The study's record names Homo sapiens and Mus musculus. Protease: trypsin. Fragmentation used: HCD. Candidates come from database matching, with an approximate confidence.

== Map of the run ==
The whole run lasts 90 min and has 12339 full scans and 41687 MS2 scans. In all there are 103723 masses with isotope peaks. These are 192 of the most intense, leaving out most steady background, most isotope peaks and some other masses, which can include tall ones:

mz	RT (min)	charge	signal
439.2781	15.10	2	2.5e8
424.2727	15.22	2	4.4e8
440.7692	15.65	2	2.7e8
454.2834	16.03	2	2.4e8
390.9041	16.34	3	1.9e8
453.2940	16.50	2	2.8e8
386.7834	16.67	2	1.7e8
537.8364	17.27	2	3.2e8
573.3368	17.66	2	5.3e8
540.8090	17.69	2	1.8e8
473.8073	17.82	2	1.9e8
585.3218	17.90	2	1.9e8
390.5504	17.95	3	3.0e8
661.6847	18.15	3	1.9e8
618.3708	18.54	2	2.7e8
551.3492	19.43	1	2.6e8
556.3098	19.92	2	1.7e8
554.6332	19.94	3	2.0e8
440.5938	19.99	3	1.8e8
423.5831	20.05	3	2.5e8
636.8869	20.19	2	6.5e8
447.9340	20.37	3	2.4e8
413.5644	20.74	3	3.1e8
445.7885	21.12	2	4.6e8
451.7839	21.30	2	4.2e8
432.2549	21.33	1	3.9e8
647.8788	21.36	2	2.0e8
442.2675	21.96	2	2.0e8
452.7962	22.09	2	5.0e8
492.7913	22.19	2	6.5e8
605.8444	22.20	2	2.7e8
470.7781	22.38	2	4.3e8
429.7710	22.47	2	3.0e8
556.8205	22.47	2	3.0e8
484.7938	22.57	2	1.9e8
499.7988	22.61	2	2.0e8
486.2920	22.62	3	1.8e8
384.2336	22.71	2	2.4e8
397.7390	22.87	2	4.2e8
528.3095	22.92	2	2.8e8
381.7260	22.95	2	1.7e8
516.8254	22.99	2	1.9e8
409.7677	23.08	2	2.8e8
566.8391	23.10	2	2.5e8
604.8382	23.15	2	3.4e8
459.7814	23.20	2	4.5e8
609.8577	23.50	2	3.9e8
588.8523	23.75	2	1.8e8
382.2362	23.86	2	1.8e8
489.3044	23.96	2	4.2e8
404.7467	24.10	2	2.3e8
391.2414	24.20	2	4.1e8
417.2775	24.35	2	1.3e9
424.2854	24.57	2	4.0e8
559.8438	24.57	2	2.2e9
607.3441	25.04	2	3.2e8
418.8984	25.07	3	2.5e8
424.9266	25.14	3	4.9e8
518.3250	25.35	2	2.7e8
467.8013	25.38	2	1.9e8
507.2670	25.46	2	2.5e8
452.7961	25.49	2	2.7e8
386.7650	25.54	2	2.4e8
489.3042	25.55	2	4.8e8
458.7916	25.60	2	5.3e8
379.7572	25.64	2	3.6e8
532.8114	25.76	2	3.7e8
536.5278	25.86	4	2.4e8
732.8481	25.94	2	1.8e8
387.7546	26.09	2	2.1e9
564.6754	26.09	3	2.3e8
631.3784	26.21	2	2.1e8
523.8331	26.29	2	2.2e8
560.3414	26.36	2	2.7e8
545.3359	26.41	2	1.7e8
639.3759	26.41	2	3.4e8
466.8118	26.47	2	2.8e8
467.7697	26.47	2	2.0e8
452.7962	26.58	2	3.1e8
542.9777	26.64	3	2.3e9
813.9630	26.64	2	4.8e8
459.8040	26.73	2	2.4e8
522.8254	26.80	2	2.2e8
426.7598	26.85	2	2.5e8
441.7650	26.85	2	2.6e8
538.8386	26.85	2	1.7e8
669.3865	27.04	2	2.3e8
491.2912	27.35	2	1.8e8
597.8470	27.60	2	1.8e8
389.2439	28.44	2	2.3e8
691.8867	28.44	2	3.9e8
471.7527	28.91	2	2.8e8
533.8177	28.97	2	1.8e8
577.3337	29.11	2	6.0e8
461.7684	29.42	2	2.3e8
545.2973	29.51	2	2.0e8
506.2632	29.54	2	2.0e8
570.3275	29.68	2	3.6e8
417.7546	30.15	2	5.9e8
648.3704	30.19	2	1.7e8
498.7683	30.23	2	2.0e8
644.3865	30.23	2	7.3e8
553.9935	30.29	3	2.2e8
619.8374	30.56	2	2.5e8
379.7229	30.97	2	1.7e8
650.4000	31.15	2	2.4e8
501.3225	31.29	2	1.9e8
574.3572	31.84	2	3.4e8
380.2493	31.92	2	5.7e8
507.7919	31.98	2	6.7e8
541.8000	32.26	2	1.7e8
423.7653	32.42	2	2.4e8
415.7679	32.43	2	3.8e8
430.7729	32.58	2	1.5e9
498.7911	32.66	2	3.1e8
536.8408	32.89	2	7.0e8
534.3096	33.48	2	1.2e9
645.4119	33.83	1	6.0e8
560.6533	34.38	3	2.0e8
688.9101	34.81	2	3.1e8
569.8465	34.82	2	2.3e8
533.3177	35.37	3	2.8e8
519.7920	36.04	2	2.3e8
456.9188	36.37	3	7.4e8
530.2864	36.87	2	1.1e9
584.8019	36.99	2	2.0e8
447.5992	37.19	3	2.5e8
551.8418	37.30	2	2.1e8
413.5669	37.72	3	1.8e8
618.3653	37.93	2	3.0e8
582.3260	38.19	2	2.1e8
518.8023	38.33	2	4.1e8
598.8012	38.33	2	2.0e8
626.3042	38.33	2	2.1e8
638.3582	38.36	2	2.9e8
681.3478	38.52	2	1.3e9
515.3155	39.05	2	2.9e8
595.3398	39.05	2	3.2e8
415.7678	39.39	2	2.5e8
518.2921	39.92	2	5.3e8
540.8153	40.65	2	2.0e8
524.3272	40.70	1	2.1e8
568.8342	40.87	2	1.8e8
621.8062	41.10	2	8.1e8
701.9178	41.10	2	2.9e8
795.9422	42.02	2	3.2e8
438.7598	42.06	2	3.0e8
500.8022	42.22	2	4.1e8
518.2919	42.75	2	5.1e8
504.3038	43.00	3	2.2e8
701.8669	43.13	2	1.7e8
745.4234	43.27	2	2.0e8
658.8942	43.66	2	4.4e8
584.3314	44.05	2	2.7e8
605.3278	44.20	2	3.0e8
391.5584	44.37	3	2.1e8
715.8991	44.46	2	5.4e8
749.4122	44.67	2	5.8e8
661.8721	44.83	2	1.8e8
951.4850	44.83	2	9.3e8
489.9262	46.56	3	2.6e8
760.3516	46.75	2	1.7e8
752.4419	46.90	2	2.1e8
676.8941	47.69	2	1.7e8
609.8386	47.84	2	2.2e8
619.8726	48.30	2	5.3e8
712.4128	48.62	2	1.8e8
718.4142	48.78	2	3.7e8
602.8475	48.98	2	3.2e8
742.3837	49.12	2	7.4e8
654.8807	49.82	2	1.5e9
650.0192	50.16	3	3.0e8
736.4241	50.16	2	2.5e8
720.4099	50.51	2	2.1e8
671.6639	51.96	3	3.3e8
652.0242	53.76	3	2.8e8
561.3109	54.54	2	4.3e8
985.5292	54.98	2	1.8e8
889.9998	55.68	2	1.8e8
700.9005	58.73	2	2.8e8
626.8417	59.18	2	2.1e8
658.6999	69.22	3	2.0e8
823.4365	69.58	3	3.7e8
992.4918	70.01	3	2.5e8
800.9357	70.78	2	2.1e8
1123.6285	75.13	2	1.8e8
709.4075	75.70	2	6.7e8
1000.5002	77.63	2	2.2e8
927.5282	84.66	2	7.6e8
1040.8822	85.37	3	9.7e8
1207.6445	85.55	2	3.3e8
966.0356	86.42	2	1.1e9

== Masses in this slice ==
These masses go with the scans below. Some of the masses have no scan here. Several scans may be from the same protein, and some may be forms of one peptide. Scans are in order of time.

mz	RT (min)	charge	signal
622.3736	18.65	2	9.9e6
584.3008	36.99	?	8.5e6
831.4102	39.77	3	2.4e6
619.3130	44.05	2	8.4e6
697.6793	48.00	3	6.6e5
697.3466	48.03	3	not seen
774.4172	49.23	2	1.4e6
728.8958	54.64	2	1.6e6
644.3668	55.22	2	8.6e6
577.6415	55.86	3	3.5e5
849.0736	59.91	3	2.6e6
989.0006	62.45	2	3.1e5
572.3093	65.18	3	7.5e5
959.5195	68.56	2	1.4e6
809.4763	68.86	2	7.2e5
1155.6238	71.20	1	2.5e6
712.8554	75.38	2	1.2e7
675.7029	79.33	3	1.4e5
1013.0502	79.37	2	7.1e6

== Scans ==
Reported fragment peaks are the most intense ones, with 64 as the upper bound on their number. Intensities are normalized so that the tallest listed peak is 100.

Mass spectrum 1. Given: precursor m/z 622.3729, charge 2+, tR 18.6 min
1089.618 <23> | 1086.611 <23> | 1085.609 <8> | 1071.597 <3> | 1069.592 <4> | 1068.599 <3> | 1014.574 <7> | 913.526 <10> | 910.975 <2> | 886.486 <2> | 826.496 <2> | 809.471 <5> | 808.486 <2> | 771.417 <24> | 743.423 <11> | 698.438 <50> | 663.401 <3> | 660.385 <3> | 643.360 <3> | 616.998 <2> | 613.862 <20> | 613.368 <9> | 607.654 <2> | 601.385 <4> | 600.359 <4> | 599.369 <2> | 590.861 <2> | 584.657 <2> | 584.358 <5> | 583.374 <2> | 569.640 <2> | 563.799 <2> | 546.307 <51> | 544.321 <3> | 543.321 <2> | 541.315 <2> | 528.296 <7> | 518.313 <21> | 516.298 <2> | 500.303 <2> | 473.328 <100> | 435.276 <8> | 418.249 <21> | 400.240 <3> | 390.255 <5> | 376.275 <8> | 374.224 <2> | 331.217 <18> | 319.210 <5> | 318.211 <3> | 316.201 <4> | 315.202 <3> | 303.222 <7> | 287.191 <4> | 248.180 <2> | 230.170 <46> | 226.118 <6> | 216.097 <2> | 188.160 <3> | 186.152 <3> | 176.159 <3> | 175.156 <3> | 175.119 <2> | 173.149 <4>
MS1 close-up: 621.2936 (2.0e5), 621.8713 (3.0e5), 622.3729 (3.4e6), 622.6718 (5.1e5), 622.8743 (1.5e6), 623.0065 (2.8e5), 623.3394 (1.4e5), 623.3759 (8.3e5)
Marked peaks: 376.275 y1 +K(tmt); 473.328 y2 +P; 601.385 y3 +Q; 698.438 y4 +P; 826.496 y5 +Q; 913.526 y6 +S; 331.217 b1 +(tmt)-T; 418.249 b2 +S; 546.307 b3 +Q; 643.360 b4 +P; 771.417 b5 +Q; 583.374 y3-18; 584.358 y3-17; 809.471 y5-17; 400.240 b2-18; 528.296 b3-18; 303.222 a1; 390.255 a2; 518.313 a3; 743.423 a5; 613.368 precursor-18^2; 613.862 precursor-17^2; 216.097 int(SQ); 226.118 int(QP); 230.170 cleaved tag
Candidate: (tmt)-TSQPQPK(tmt)
Confidence in the match: 99%

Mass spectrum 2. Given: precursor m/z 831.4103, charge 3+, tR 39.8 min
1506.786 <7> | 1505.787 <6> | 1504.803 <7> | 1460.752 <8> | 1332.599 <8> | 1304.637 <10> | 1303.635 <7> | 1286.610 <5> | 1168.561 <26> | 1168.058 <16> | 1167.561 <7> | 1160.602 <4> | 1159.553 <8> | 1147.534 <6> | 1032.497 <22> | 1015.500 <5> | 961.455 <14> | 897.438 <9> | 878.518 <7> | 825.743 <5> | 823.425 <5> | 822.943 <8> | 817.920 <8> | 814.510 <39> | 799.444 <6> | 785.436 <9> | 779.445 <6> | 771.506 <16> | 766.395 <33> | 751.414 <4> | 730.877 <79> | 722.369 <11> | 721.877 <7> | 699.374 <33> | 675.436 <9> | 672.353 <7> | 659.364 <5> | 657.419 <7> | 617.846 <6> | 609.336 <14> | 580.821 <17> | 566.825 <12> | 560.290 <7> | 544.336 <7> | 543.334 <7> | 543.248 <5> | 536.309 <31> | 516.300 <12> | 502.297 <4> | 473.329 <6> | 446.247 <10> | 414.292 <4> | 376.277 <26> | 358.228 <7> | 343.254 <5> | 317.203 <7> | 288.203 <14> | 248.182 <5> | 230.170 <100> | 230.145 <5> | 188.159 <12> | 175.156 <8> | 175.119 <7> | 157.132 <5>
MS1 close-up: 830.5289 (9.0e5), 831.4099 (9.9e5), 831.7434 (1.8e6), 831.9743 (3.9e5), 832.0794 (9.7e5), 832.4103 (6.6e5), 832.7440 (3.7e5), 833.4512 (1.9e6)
Marked peaks: 376.277 y1 +K(tmt); 536.309 y2 +C(cam); 699.374 y3 +Y; 961.455 y5 +MM; 1032.497 y6 +A; 1332.599 y9 +GQD; 317.203 b1 +(tmt)-S; 446.247 b2 +E; 560.290 b3 +N; 516.300 b5^2 +K(tmt)N; 580.821 b6^2 +E; 609.336 b7^2 +G; 1460.752 b9 +QD; 730.877 b9^2; 766.395 b10^2 +A; 897.438 b12^2 +MM; 721.877 b9-18^2; 722.369 b9-17^2; 825.743 precursor-17^3; 230.170 cleaved tag
Candidate: (tmt)-SENK(tmt)NEGQDAMMYC(cam)K(tmt)
Confidence in the match: 99%

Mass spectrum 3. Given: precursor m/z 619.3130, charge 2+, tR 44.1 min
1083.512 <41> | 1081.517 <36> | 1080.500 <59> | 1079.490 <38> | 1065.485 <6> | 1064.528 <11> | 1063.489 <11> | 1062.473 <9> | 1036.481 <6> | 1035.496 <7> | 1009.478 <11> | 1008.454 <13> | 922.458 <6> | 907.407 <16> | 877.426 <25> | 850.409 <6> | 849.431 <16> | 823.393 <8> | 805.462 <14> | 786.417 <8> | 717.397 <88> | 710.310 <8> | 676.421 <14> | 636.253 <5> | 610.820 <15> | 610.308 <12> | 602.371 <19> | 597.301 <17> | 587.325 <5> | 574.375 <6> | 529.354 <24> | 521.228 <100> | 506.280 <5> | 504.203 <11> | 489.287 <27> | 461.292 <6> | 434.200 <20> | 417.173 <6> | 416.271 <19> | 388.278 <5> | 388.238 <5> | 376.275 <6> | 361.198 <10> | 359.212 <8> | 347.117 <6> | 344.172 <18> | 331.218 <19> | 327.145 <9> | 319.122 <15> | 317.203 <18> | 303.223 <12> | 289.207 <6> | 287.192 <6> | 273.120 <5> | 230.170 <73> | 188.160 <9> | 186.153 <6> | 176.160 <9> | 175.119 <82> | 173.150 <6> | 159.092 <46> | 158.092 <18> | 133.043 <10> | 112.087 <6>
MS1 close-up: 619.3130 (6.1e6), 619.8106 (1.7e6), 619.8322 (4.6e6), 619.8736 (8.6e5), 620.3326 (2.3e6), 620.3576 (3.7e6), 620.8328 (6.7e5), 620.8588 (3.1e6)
Marked peaks: 175.119 y1 +R; 361.198 y2 +W; 521.228 y3 +C(cam); 636.253 y4 +D; 907.407 y7 +GTL; 331.218 b1 +(tmt)-T; 388.238 b2 +G; 489.287 b3 +T; 602.371 b4 +L; 717.397 b5 +D; 877.426 b6 +C(cam); 158.092 y1-17; 344.172 y2-17; 504.203 y3-17; 303.223 a1; 461.292 a3; 574.375 a4; 849.431 a6; 610.308 precursor-18^2; 319.122 int(C(cam)W-28); 347.117 int(C(cam)W); 112.087 imm. R-17; 133.043 imm. C(cam); 159.092 imm. W; 230.170 cleaved tag
Candidate: (tmt)-TGTLDC(cam)WR
Confidence in the match: 99%

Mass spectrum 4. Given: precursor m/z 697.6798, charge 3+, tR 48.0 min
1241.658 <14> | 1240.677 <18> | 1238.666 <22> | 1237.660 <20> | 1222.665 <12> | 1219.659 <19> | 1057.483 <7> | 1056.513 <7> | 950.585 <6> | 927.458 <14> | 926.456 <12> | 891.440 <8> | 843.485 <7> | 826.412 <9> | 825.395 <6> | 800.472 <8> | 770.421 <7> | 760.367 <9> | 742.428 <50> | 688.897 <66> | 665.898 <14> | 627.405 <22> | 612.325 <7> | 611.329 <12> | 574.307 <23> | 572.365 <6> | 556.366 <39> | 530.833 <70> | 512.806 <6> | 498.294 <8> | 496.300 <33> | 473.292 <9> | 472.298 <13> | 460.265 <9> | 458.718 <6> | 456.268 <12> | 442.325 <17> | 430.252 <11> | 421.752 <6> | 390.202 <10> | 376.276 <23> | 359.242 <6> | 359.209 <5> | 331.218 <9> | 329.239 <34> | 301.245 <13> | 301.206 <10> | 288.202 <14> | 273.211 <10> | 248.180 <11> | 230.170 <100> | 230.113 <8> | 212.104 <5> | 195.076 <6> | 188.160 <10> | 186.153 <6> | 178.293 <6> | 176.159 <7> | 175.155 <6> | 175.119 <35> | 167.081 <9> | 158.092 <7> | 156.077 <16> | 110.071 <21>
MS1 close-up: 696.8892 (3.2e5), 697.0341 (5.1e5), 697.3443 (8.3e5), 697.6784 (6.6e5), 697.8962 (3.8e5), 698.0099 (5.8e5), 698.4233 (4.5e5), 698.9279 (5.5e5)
Marked peaks: 175.119 y1 +R; 288.202 y2 +L; 359.242 y3 +A; 496.300 y4 +H; 611.329 y5 +D; 329.239 b1 +(tmt)-V; 442.325 b2 +L; 556.366 b3 +N; 627.405 b4 +A; 742.428 b5 +D; 843.485 b6 +T; 158.092 y1-17; 926.456 y8-64; 301.245 a1; 110.071 imm. H; 230.170 cleaved tag; 927.458 y8-64+i
Candidate: (tmt)-VLNADTQETM(ox)MDHALR with an M+1 precursor
Confidence in the match: 50%
Other possibilities: (tmt)-VLNADTQETMM(ox)DHALR with an M+1 precursor - 45%
The peaks do not settle the modification site.

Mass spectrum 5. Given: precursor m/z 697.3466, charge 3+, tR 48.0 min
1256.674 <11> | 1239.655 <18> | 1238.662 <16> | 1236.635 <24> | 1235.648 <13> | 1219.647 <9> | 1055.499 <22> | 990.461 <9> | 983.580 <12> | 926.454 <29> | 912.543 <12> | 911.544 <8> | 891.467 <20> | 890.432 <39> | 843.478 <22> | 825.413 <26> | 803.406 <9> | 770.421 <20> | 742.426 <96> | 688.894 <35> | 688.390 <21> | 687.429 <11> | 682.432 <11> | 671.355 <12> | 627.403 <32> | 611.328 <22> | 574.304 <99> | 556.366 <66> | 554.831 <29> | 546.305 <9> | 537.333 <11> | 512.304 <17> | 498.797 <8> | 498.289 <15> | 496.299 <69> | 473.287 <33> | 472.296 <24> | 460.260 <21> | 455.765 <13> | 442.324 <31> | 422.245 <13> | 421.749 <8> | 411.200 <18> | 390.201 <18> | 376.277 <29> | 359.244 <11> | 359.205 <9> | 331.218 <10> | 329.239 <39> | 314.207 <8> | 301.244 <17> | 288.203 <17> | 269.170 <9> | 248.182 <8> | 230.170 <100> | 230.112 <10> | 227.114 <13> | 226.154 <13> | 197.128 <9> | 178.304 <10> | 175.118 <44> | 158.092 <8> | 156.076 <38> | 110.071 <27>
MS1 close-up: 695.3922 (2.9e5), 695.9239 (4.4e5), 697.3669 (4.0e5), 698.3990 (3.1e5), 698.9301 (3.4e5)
Marked peaks: 175.118 y1 +R; 288.203 y2 +L; 359.244 y3 +A; 496.299 y4 +H; 611.328 y5 +D; 990.461 y8 +TM(ox)M; 329.239 b1 +(tmt)-V; 442.324 b2 +L; 556.366 b3 +N; 627.403 b4 +A; 742.426 b5 +D; 843.478 b6 +T; 158.092 y1-17; 926.454 y8-64; 1055.499 y9-64; 301.244 a1; 110.071 imm. H; 230.170 cleaved tag
Candidate: (tmt)-VLNADTQETM(ox)MDHALR
Confidence in the match: 50%
Other possibilities: (tmt)-VLNADTQETMM(ox)DHALR - 45%
The peaks do not settle the modification site.

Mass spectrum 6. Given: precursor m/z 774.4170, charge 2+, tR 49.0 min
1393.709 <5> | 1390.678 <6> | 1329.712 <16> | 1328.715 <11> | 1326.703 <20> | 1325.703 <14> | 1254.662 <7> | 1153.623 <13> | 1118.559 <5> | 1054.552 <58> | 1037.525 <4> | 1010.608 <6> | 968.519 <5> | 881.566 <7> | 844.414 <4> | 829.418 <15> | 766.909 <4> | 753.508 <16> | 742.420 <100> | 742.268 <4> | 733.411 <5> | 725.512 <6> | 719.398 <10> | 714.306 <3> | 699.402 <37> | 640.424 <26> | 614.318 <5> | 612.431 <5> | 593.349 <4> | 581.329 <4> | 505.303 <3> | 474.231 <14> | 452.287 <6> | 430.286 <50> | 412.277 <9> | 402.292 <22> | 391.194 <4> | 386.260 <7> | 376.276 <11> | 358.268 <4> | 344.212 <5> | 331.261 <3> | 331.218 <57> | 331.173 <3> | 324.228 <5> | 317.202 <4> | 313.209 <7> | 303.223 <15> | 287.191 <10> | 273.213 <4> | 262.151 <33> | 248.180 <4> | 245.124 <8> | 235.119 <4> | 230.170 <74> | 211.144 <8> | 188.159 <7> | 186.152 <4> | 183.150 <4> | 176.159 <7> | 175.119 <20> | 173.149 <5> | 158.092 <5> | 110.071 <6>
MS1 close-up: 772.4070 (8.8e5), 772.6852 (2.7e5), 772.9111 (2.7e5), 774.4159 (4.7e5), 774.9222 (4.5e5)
Marked peaks: 175.119 y1 +R; 262.151 y2 +S; 391.194 y3 +E; 1118.559 y9; 331.218 b1 +(tmt)-T; 430.286 b2 +V; 640.424 b4 +PL; 753.508 b5 +I; 881.566 b6 +Q; 1010.608 b7 +E; 158.092 y1-17; 245.124 y2-17; 474.231 y4-64; 844.414 y7-64; 1054.552 y9-64; 1153.623 y10-64; 412.277 b2-18; 303.223 a1; 402.292 a2; 612.431 a4; 725.512 a5; 742.420 precursor-64^2; 324.228 int(PLI); 452.287 int(PLIQ); 581.329 int(PLIQE); 230.170 cleaved tag
Candidate: (tmt)-TVPLIQEM(ox)ESR
Confidence in the match: 99%

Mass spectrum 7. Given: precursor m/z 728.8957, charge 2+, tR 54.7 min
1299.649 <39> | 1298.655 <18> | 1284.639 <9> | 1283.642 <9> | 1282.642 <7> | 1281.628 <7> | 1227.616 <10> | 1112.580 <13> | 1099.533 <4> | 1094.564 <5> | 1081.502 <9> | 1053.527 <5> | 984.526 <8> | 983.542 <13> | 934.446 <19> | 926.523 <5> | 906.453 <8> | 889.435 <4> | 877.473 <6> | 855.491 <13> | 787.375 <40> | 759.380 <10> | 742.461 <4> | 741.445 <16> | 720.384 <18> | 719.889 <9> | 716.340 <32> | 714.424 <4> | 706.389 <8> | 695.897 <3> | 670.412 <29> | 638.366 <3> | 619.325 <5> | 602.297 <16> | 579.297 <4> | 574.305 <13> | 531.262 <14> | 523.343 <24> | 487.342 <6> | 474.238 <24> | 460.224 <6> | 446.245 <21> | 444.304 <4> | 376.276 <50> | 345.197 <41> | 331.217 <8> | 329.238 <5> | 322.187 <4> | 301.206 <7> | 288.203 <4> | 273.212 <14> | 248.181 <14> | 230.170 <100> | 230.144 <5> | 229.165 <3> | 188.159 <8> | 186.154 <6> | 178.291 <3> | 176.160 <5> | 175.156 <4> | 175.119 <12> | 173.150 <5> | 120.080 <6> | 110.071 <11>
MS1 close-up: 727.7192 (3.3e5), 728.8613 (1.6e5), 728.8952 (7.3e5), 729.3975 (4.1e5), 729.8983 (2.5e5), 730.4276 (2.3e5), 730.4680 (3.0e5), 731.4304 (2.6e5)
Marked peaks: 376.276 y1 +K(tmt); 523.343 y2 +F; 670.412 y3 +F; 741.445 y4 +A; 855.491 y5 +N; 926.523 y6 +A; 983.542 y7 +G; 1112.580 y8 +E; 345.197 b1 +(tmt)-D; 474.238 b2 +E; 531.262 b3 +G; 602.297 b4 +A; 716.340 b5 +N; 787.375 b6 +A; 934.446 b7 +F; 1081.502 b8 +F; 446.245 a2; 574.305 a4; 759.380 a6; 906.453 a7; 719.889 precursor-18^2; 720.384 precursor-17^2; 120.080 imm. F; 230.170 cleaved tag
Candidate: (tmt)-DEGANAFFK(tmt)
Confidence in the match: 99%

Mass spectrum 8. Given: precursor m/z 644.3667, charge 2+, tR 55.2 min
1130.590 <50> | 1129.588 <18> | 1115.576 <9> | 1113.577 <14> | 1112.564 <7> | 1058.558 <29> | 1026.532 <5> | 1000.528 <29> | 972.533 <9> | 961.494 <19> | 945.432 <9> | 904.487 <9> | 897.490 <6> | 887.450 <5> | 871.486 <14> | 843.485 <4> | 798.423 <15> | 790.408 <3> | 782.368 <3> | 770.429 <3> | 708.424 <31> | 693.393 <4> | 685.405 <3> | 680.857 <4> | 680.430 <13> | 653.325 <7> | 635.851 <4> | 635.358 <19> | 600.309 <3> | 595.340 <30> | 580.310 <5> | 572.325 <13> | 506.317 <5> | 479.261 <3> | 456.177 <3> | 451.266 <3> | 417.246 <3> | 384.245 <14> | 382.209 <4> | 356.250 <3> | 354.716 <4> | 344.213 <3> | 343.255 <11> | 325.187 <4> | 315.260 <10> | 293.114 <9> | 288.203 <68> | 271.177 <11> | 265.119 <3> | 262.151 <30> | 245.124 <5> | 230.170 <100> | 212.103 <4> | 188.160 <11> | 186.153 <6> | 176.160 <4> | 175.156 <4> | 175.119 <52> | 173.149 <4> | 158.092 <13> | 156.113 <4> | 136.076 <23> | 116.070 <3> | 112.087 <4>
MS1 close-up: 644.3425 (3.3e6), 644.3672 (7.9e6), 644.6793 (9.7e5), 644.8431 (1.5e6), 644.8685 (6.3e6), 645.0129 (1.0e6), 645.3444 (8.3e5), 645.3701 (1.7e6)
Marked peaks: 175.119 y1 +R; 288.203 y2 +L; 417.246 y3 +E; 580.310 y4 +Y; 693.393 y5 +I; 904.487 y7 +PN; 384.245 b2 +(tmt)-PG; 595.340 b4 +PN; 708.424 b5 +I; 871.486 b6 +Y; 1000.528 b7 +E; 158.092 y1-17; 271.177 y2-17; 790.408 y6-17; 356.250 a2; 680.430 a5; 972.533 a7; 635.358 precursor-18^2; 635.851 precursor-17^2; 212.103 int(PN); 265.119 int(YE-28); 293.114 int(YE); 325.187 int(PNI); 382.209 int(GPNI); 112.087 imm. R-17; 136.076 imm. Y; 230.170 cleaved tag
Candidate: (tmt)-PGPNIYELR
Confidence in the match: 99%

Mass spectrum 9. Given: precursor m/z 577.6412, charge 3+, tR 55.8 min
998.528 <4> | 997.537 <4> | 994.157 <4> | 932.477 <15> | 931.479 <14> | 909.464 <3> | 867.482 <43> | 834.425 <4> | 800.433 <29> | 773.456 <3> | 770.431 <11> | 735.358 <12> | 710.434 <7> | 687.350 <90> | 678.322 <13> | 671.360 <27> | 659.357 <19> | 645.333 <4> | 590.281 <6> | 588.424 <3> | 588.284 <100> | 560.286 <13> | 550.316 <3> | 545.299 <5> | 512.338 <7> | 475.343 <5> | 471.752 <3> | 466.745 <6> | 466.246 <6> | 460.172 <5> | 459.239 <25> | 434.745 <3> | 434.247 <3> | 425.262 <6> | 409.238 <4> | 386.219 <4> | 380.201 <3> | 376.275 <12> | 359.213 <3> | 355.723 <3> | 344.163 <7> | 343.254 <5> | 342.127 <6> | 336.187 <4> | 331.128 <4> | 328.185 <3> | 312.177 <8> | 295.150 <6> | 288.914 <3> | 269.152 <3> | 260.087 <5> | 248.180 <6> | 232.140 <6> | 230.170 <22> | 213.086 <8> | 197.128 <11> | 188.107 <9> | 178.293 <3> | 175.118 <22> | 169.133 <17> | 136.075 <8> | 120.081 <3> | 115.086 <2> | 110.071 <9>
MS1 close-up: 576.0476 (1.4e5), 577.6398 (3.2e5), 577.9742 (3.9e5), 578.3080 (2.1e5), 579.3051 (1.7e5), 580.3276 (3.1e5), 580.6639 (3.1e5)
Marked peaks: 175.118 y1 +R; 312.177 y2 +H; 425.262 y3 +I; 735.358 y5 +M(ox)Y; 834.425 y6 +V; 931.479 y7 +P; 466.246 y7^2; 459.239 b2 +(tmt)-ND; 588.284 b3 +E; 687.350 b4 +V; 800.433 b5 +L; 295.150 y2-17; 671.360 y5-64; 770.431 y6-64; 867.482 y7-64; 434.247 y7-64^2; 560.286 a3; 659.357 a4; 169.133 int(PV-28); 197.128 int(PV); 344.163 int(PVM(ox)); 110.071 imm. H; 136.075 imm. Y; 230.170 cleaved tag; 434.745 y7-64^2+i; 466.745 y7^2+i; 932.477 y7+i
Candidate: (tmt)-NDEVLPVM(ox)YIHR
Confidence in the match: 99%

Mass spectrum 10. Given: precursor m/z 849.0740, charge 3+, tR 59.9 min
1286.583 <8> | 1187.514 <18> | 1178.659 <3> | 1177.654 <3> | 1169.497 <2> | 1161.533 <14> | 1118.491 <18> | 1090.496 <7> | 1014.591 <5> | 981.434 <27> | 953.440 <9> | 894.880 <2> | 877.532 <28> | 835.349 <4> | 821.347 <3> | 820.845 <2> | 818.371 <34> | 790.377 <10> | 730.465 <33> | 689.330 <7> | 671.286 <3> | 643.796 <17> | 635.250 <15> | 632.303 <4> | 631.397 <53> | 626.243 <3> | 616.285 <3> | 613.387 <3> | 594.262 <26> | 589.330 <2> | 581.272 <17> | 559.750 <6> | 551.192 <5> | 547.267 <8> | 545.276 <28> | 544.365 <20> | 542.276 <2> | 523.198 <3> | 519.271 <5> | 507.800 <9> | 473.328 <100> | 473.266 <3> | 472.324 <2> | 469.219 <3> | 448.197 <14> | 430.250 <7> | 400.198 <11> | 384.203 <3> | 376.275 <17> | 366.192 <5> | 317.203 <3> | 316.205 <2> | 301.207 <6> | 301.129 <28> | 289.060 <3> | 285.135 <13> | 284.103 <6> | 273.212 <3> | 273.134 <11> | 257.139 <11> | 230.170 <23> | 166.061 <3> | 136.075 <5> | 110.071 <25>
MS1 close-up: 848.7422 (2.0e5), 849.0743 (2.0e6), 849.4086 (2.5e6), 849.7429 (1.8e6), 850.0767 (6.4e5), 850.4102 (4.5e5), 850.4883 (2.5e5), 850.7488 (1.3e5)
Marked peaks: 376.275 y1 +K(tmt); 473.328 y2 +P; 544.365 y3 +A; 631.397 y4 +S; 316.205 y4^2; 730.465 y5 +V; 877.532 y6 +F; 1014.591 y7 +H; 507.800 y7^2; 1177.654 y8 +Y; 589.330 y8^2; 301.207 b1 +(tmt)-A; 430.250 b2 +E; 545.276 b3 +D; 632.303 b4 +S; 689.330 b5 +G; 818.371 b6 +E; 981.434 b7 +Y; 1118.491 b8 +H; 559.750 b8^2; 635.250 b9^2 +C(triox); 613.387 y4-18; 626.243 b9-18^2; 273.212 a1; 790.377 a6; 953.440 a7; 1090.496 a8; 257.139 int(HF-28); 273.134 int(YH-28); 285.135 int(HF); 289.060 int(HC(triox)); 301.129 int(YH); 384.203 int(HFV); 400.198 int(VYH); 448.197 int(YHF); 547.267 int(VYHF); 551.192 int(YHC(triox)V); 110.071 imm. H; 136.075 imm. Y; 230.170 cleaved tag; 1178.659 y8+i
Candidate: (tmt)-AEDSGEYHC(triox)VYHFVSAPK(tmt)
Confidence in the match: 90%

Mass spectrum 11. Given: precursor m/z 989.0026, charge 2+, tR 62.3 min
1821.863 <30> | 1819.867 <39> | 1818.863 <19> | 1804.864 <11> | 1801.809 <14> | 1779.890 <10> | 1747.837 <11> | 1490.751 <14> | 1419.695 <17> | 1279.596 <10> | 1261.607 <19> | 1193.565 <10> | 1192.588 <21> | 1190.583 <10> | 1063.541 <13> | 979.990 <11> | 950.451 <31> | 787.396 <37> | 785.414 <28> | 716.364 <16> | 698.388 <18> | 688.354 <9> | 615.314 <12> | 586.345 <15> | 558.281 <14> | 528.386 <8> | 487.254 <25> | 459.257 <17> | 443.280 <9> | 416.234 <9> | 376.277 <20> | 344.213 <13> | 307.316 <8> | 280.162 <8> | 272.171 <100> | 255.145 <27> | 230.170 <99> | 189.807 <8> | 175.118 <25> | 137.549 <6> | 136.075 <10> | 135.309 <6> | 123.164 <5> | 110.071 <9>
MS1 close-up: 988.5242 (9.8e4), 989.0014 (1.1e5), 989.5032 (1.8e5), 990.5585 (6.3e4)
Marked peaks: 175.118 y1 +R; 272.171 y2 +P; 698.388 y6; 785.414 y7 +S; 1190.583 y10 +YLE; 1419.695 y13 +GTA; 1490.751 y14 +A; 487.254 b2 +(tmt)-PC(cam); 558.281 b3 +A; 615.314 b4 +G; 716.364 b5 +T; 787.396 b6 +A; 950.451 b7 +Y; 1063.541 b8 +L; 1192.588 b9 +E; 1279.596 b10 +S; 255.145 y2-17; 1261.607 b10-18; 459.257 a2; 979.990 precursor-18^2; 136.075 imm. Y; 230.170 cleaved tag
Candidate: (tmt)-PC(cam)AGTAYLESPLSEPR
Confidence in the match: 99%

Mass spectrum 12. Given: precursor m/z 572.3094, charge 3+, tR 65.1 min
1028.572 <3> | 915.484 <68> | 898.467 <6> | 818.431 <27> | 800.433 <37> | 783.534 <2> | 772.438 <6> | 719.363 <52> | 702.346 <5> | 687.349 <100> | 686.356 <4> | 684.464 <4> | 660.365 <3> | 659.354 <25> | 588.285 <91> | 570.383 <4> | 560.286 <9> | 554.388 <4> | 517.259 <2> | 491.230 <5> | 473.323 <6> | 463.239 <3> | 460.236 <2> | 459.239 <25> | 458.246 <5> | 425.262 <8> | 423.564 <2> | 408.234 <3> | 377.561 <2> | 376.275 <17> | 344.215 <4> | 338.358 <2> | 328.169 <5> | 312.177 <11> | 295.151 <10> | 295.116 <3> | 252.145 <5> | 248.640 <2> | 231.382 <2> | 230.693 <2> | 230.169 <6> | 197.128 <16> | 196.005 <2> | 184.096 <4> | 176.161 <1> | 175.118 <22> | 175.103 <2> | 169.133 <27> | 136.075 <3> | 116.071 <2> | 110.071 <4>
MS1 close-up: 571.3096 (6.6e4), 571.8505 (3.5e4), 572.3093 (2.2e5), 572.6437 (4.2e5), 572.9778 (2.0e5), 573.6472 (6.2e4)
Compared with scan 9, the neutral mass is about 16.00 Da lighter. Shared peaks include scan 9's b2, b3, b4, b5, y1, y2 and y3. Moved by the same mass, divided by the ion's charge: scan 9's y5 to 719.363, y6 to 818.431, y7 to 915.484, y7^2 to 458.246.
Marked peaks: 175.118 y1 +R; 312.177 y2 +H; 425.262 y3 +I; 719.363 y5 +MY; 818.431 y6 +V; 915.484 y7 +P; 458.246 y7^2; 1028.572 y8 +L; 686.356 y11^2 +DEV; 344.215 b1 +(tmt)-N; 459.239 b2 +D; 588.285 b3 +E; 687.349 b4 +V; 800.433 b5 +L; 295.151 y2-17; 408.234 y3-17; 898.467 y7-17; 560.286 a3; 659.354 a4; 772.438 a5; 169.133 int(PV-28); 197.128 int(PV); 328.169 int(PVM); 491.230 int(PVMY); 110.071 imm. H; 136.075 imm. Y; 230.169 cleaved tag
Candidate: (tmt)-NDEVLPVMYIHR
Confidence in the match: 99%

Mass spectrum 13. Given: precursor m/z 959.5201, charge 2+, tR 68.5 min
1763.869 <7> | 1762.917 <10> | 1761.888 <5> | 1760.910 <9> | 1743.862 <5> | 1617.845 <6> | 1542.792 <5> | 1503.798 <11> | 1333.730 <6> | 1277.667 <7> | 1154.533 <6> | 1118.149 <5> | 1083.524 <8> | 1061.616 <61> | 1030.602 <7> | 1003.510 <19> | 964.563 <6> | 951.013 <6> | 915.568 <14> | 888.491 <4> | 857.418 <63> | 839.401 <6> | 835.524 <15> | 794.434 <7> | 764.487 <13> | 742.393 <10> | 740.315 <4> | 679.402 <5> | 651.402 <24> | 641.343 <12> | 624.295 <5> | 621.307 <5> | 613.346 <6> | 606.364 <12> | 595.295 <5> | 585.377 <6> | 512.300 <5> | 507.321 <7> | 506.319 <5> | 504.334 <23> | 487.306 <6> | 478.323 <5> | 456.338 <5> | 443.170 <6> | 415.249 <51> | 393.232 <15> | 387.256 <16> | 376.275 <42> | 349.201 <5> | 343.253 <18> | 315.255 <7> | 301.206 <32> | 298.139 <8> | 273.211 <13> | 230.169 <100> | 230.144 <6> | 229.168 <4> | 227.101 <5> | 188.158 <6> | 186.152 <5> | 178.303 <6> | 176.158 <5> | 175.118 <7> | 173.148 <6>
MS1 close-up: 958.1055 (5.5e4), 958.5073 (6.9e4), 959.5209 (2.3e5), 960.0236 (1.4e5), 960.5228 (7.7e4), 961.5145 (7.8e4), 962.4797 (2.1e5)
Marked peaks: 376.275 y1 +K(tmt); 504.334 y2 +Q; 651.402 y3 +F; 764.487 y4 +L; 835.524 y5 +A; 964.563 y6 +E; 1061.616 y7 +P; 1503.798 y11; 1617.845 y12 +N; 301.206 b1 +(tmt)-A; 415.249 b2 +N; 512.300 b3 +P; 641.343 b4 +E; 742.393 b5 +T; 857.418 b6 +D; 1083.524 b8 +PE; 487.306 y2-17; 839.401 b6-18; 273.211 a1; 387.256 a2; 613.346 a4; 951.013 precursor-17^2; 227.101 int(PE); 298.139 int(PEA); 230.169 cleaved tag
Candidate: (tmt)-ANPETDPEALFQK(tmt)
Confidence in the match: 99%

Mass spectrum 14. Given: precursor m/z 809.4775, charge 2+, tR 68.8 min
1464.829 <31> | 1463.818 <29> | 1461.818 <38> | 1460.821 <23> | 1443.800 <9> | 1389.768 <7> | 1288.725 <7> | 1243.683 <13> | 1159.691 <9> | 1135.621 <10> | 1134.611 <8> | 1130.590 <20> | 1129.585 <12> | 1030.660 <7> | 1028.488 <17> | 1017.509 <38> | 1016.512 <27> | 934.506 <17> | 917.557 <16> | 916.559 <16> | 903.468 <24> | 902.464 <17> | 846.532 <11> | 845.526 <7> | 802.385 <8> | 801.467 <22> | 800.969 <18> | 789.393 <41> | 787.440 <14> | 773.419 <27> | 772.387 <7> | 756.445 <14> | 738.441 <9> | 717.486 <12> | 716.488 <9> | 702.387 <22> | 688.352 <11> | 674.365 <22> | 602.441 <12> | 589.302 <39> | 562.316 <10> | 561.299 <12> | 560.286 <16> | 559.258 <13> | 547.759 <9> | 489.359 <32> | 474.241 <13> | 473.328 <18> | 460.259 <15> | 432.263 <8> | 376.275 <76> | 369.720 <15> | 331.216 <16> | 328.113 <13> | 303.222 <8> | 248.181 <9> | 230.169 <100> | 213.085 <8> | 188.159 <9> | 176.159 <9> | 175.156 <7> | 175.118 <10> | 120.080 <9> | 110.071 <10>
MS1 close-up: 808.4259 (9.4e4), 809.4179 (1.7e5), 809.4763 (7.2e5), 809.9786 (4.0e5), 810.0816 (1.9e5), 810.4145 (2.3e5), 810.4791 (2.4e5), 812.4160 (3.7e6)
Marked peaks: 376.275 y1 +K(tmt); 489.359 y2 +L; 602.441 y3 +I; 716.488 y4 +N; 845.526 y5 +E; 916.559 y6 +A; 331.216 b1 +(tmt)-T; 460.259 b2 +E; 589.302 b3 +E; 702.387 b4 +L; 773.419 b5 +A; 902.464 b6 +E; 1016.512 b7 +N; 1129.585 b8 +I; 303.222 a1; 432.263 a2; 800.969 precursor-17^2; 230.169 cleaved tag; 801.467 precursor-17^2+i; 917.557 y6+i
Candidate: (tmt)-TEELAENILK(tmt)
Confidence in the match: 99%

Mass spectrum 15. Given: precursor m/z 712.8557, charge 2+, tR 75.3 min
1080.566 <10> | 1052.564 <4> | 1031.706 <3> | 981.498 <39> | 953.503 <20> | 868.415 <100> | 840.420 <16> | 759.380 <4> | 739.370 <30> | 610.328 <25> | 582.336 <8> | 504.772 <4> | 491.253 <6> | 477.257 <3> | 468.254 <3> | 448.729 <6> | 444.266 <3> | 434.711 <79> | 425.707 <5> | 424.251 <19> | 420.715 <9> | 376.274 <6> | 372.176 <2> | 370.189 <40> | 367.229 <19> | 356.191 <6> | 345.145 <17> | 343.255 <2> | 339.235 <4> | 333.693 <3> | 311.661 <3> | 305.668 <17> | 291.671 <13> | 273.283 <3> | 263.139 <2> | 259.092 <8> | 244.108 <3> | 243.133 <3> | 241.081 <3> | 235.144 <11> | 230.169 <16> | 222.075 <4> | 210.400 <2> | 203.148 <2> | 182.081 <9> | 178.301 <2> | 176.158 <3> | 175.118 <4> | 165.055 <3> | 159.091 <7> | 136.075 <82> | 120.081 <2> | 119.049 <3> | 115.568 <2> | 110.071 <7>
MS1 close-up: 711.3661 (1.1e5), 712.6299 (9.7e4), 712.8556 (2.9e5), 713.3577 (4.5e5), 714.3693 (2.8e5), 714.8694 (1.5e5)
Marked peaks: 182.081 y1 +Y; 345.145 y2 +Y; 367.229 b1 +(tmt)-H; 424.251 b2 +G; 610.328 b3 +W; 739.370 b4 +E; 370.189 b4^2; 868.415 b5 +E; 434.711 b5^2; 981.498 b6 +L; 491.253 b6^2; 1080.566 b7 +V; 425.707 b5-18^2; 339.235 a1; 582.336 a3; 840.420 a5; 953.503 a6; 235.144 int(VY-28); 241.081 int(EE-18); 243.133 int(EL); 244.108 int(GW); 259.092 int(EE); 263.139 int(VY); 372.176 int(EEL); 110.071 imm. H; 136.075 imm. Y; 159.091 imm. W; 230.169 cleaved tag
Candidate: (tmt)-HGWEELVYY
Confidence in the match: 99%

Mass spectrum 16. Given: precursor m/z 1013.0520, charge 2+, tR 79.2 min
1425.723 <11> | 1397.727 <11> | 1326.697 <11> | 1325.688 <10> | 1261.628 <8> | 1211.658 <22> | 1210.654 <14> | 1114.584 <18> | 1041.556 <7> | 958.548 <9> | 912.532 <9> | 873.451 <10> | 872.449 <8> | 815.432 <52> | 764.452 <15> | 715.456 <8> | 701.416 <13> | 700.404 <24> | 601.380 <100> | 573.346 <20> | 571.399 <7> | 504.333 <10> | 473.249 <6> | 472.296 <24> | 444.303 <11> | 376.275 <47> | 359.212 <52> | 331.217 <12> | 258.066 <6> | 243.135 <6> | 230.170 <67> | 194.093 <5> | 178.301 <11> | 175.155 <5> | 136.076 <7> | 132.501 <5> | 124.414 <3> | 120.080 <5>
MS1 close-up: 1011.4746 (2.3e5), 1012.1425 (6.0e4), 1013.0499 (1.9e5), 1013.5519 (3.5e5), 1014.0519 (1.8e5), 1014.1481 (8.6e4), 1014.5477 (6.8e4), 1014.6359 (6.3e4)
Marked peaks: 376.275 y1 +K(tmt); 504.333 y2 +Q; 601.380 y3 +P; 764.452 y4 +Y; 1210.654 y8; 1325.688 y9 +N(deam); 359.212 b1 +(tmt)-E; 472.296 b2 +L; 700.404 b4 +EV; 815.432 b5 +N(deam); 872.449 b6 +G; 1114.584 b8 +IE; 1261.628 b9 +F; 331.217 a1; 444.303 a2; 573.346 a3; 243.135 int(LE); 120.080 imm. F; 136.076 imm. Y; 230.170 cleaved tag; 1326.697 y9+i
Candidate: (tmt)-ELEVN(deam)GIEFYPQK(tmt)
Confidence in the match: 99%

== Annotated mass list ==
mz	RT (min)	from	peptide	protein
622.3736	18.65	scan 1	(tmt)-TSQPQPK(tmt)	Uncharacterized protein C11orf98 homolog (Q9D937)
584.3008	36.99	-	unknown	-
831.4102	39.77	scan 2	(tmt)-SENK(tmt)NEGQDAMMYC(cam)K(tmt)	Nptn
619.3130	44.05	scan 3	(tmt)-TGTLDC(cam)WR	Slc25a4 (or a close relative)
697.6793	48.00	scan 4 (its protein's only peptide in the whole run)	(tmt)-VLNADTQETM(ox)MDHALR with an M+1 precursor (site uncertain)	Apba2 (rests on one peptide)
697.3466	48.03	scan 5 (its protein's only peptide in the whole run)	(tmt)-VLNADTQETM(ox)MDHALR (site uncertain)	Apba2 (rests on one peptide)
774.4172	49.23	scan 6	(tmt)-TVPLIQEM(ox)ESR	Nipsnap2
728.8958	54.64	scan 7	(tmt)-DEGANAFFK(tmt)	Slc25a4
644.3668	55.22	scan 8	(tmt)-PGPNIYELR	Nipsnap2
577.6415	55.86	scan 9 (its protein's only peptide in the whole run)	(tmt)-NDEVLPVM(ox)YIHR	Snip1 (rests on one peptide)
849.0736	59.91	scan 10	(tmt)-AEDSGEYHC(triox)VYHFVSAPK(tmt)	Nptn
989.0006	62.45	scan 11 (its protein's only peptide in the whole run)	(tmt)-PC(cam)AGTAYLESPLSEPR	Mrps17 (rests on one peptide)
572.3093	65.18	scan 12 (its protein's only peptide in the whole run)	(tmt)-NDEVLPVMYIHR	Snip1 (rests on one peptide)
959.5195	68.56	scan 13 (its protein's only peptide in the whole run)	(tmt)-ANPETDPEALFQK(tmt)	Sgf29 (rests on one peptide)
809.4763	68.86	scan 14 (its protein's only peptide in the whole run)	(tmt)-TEELAENILK(tmt)	Haus2 (rests on one peptide)
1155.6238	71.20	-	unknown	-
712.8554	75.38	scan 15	(tmt)-HGWEELVYY	Nipsnap2
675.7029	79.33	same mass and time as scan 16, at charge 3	(tmt)-ELEVN(deam)GIEFYPQK(tmt)	Septin3
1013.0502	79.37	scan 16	(tmt)-ELEVN(deam)GIEFYPQK(tmt)	Septin3

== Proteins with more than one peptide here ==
- Scans 2 and 10: 2 peptides of Neuroplastin (Nptn, P97300). These scans cover residues 209-226 and 245-259 of its 397 residues.
- Scans 3 and 7: 2 peptides of ADP/ATP translocase 1 (Slc25a4, P48962). These scans cover residues 252-259 and 264-272 of its 298 residues. 1 of the peptides could also come from a close relative.
- Scans 6, 8 and 15: 3 peptides of Protein NipSnap homolog 2 (Nipsnap2, O55126). These scans cover residues 177-185 and 251-270 of its 281 residues.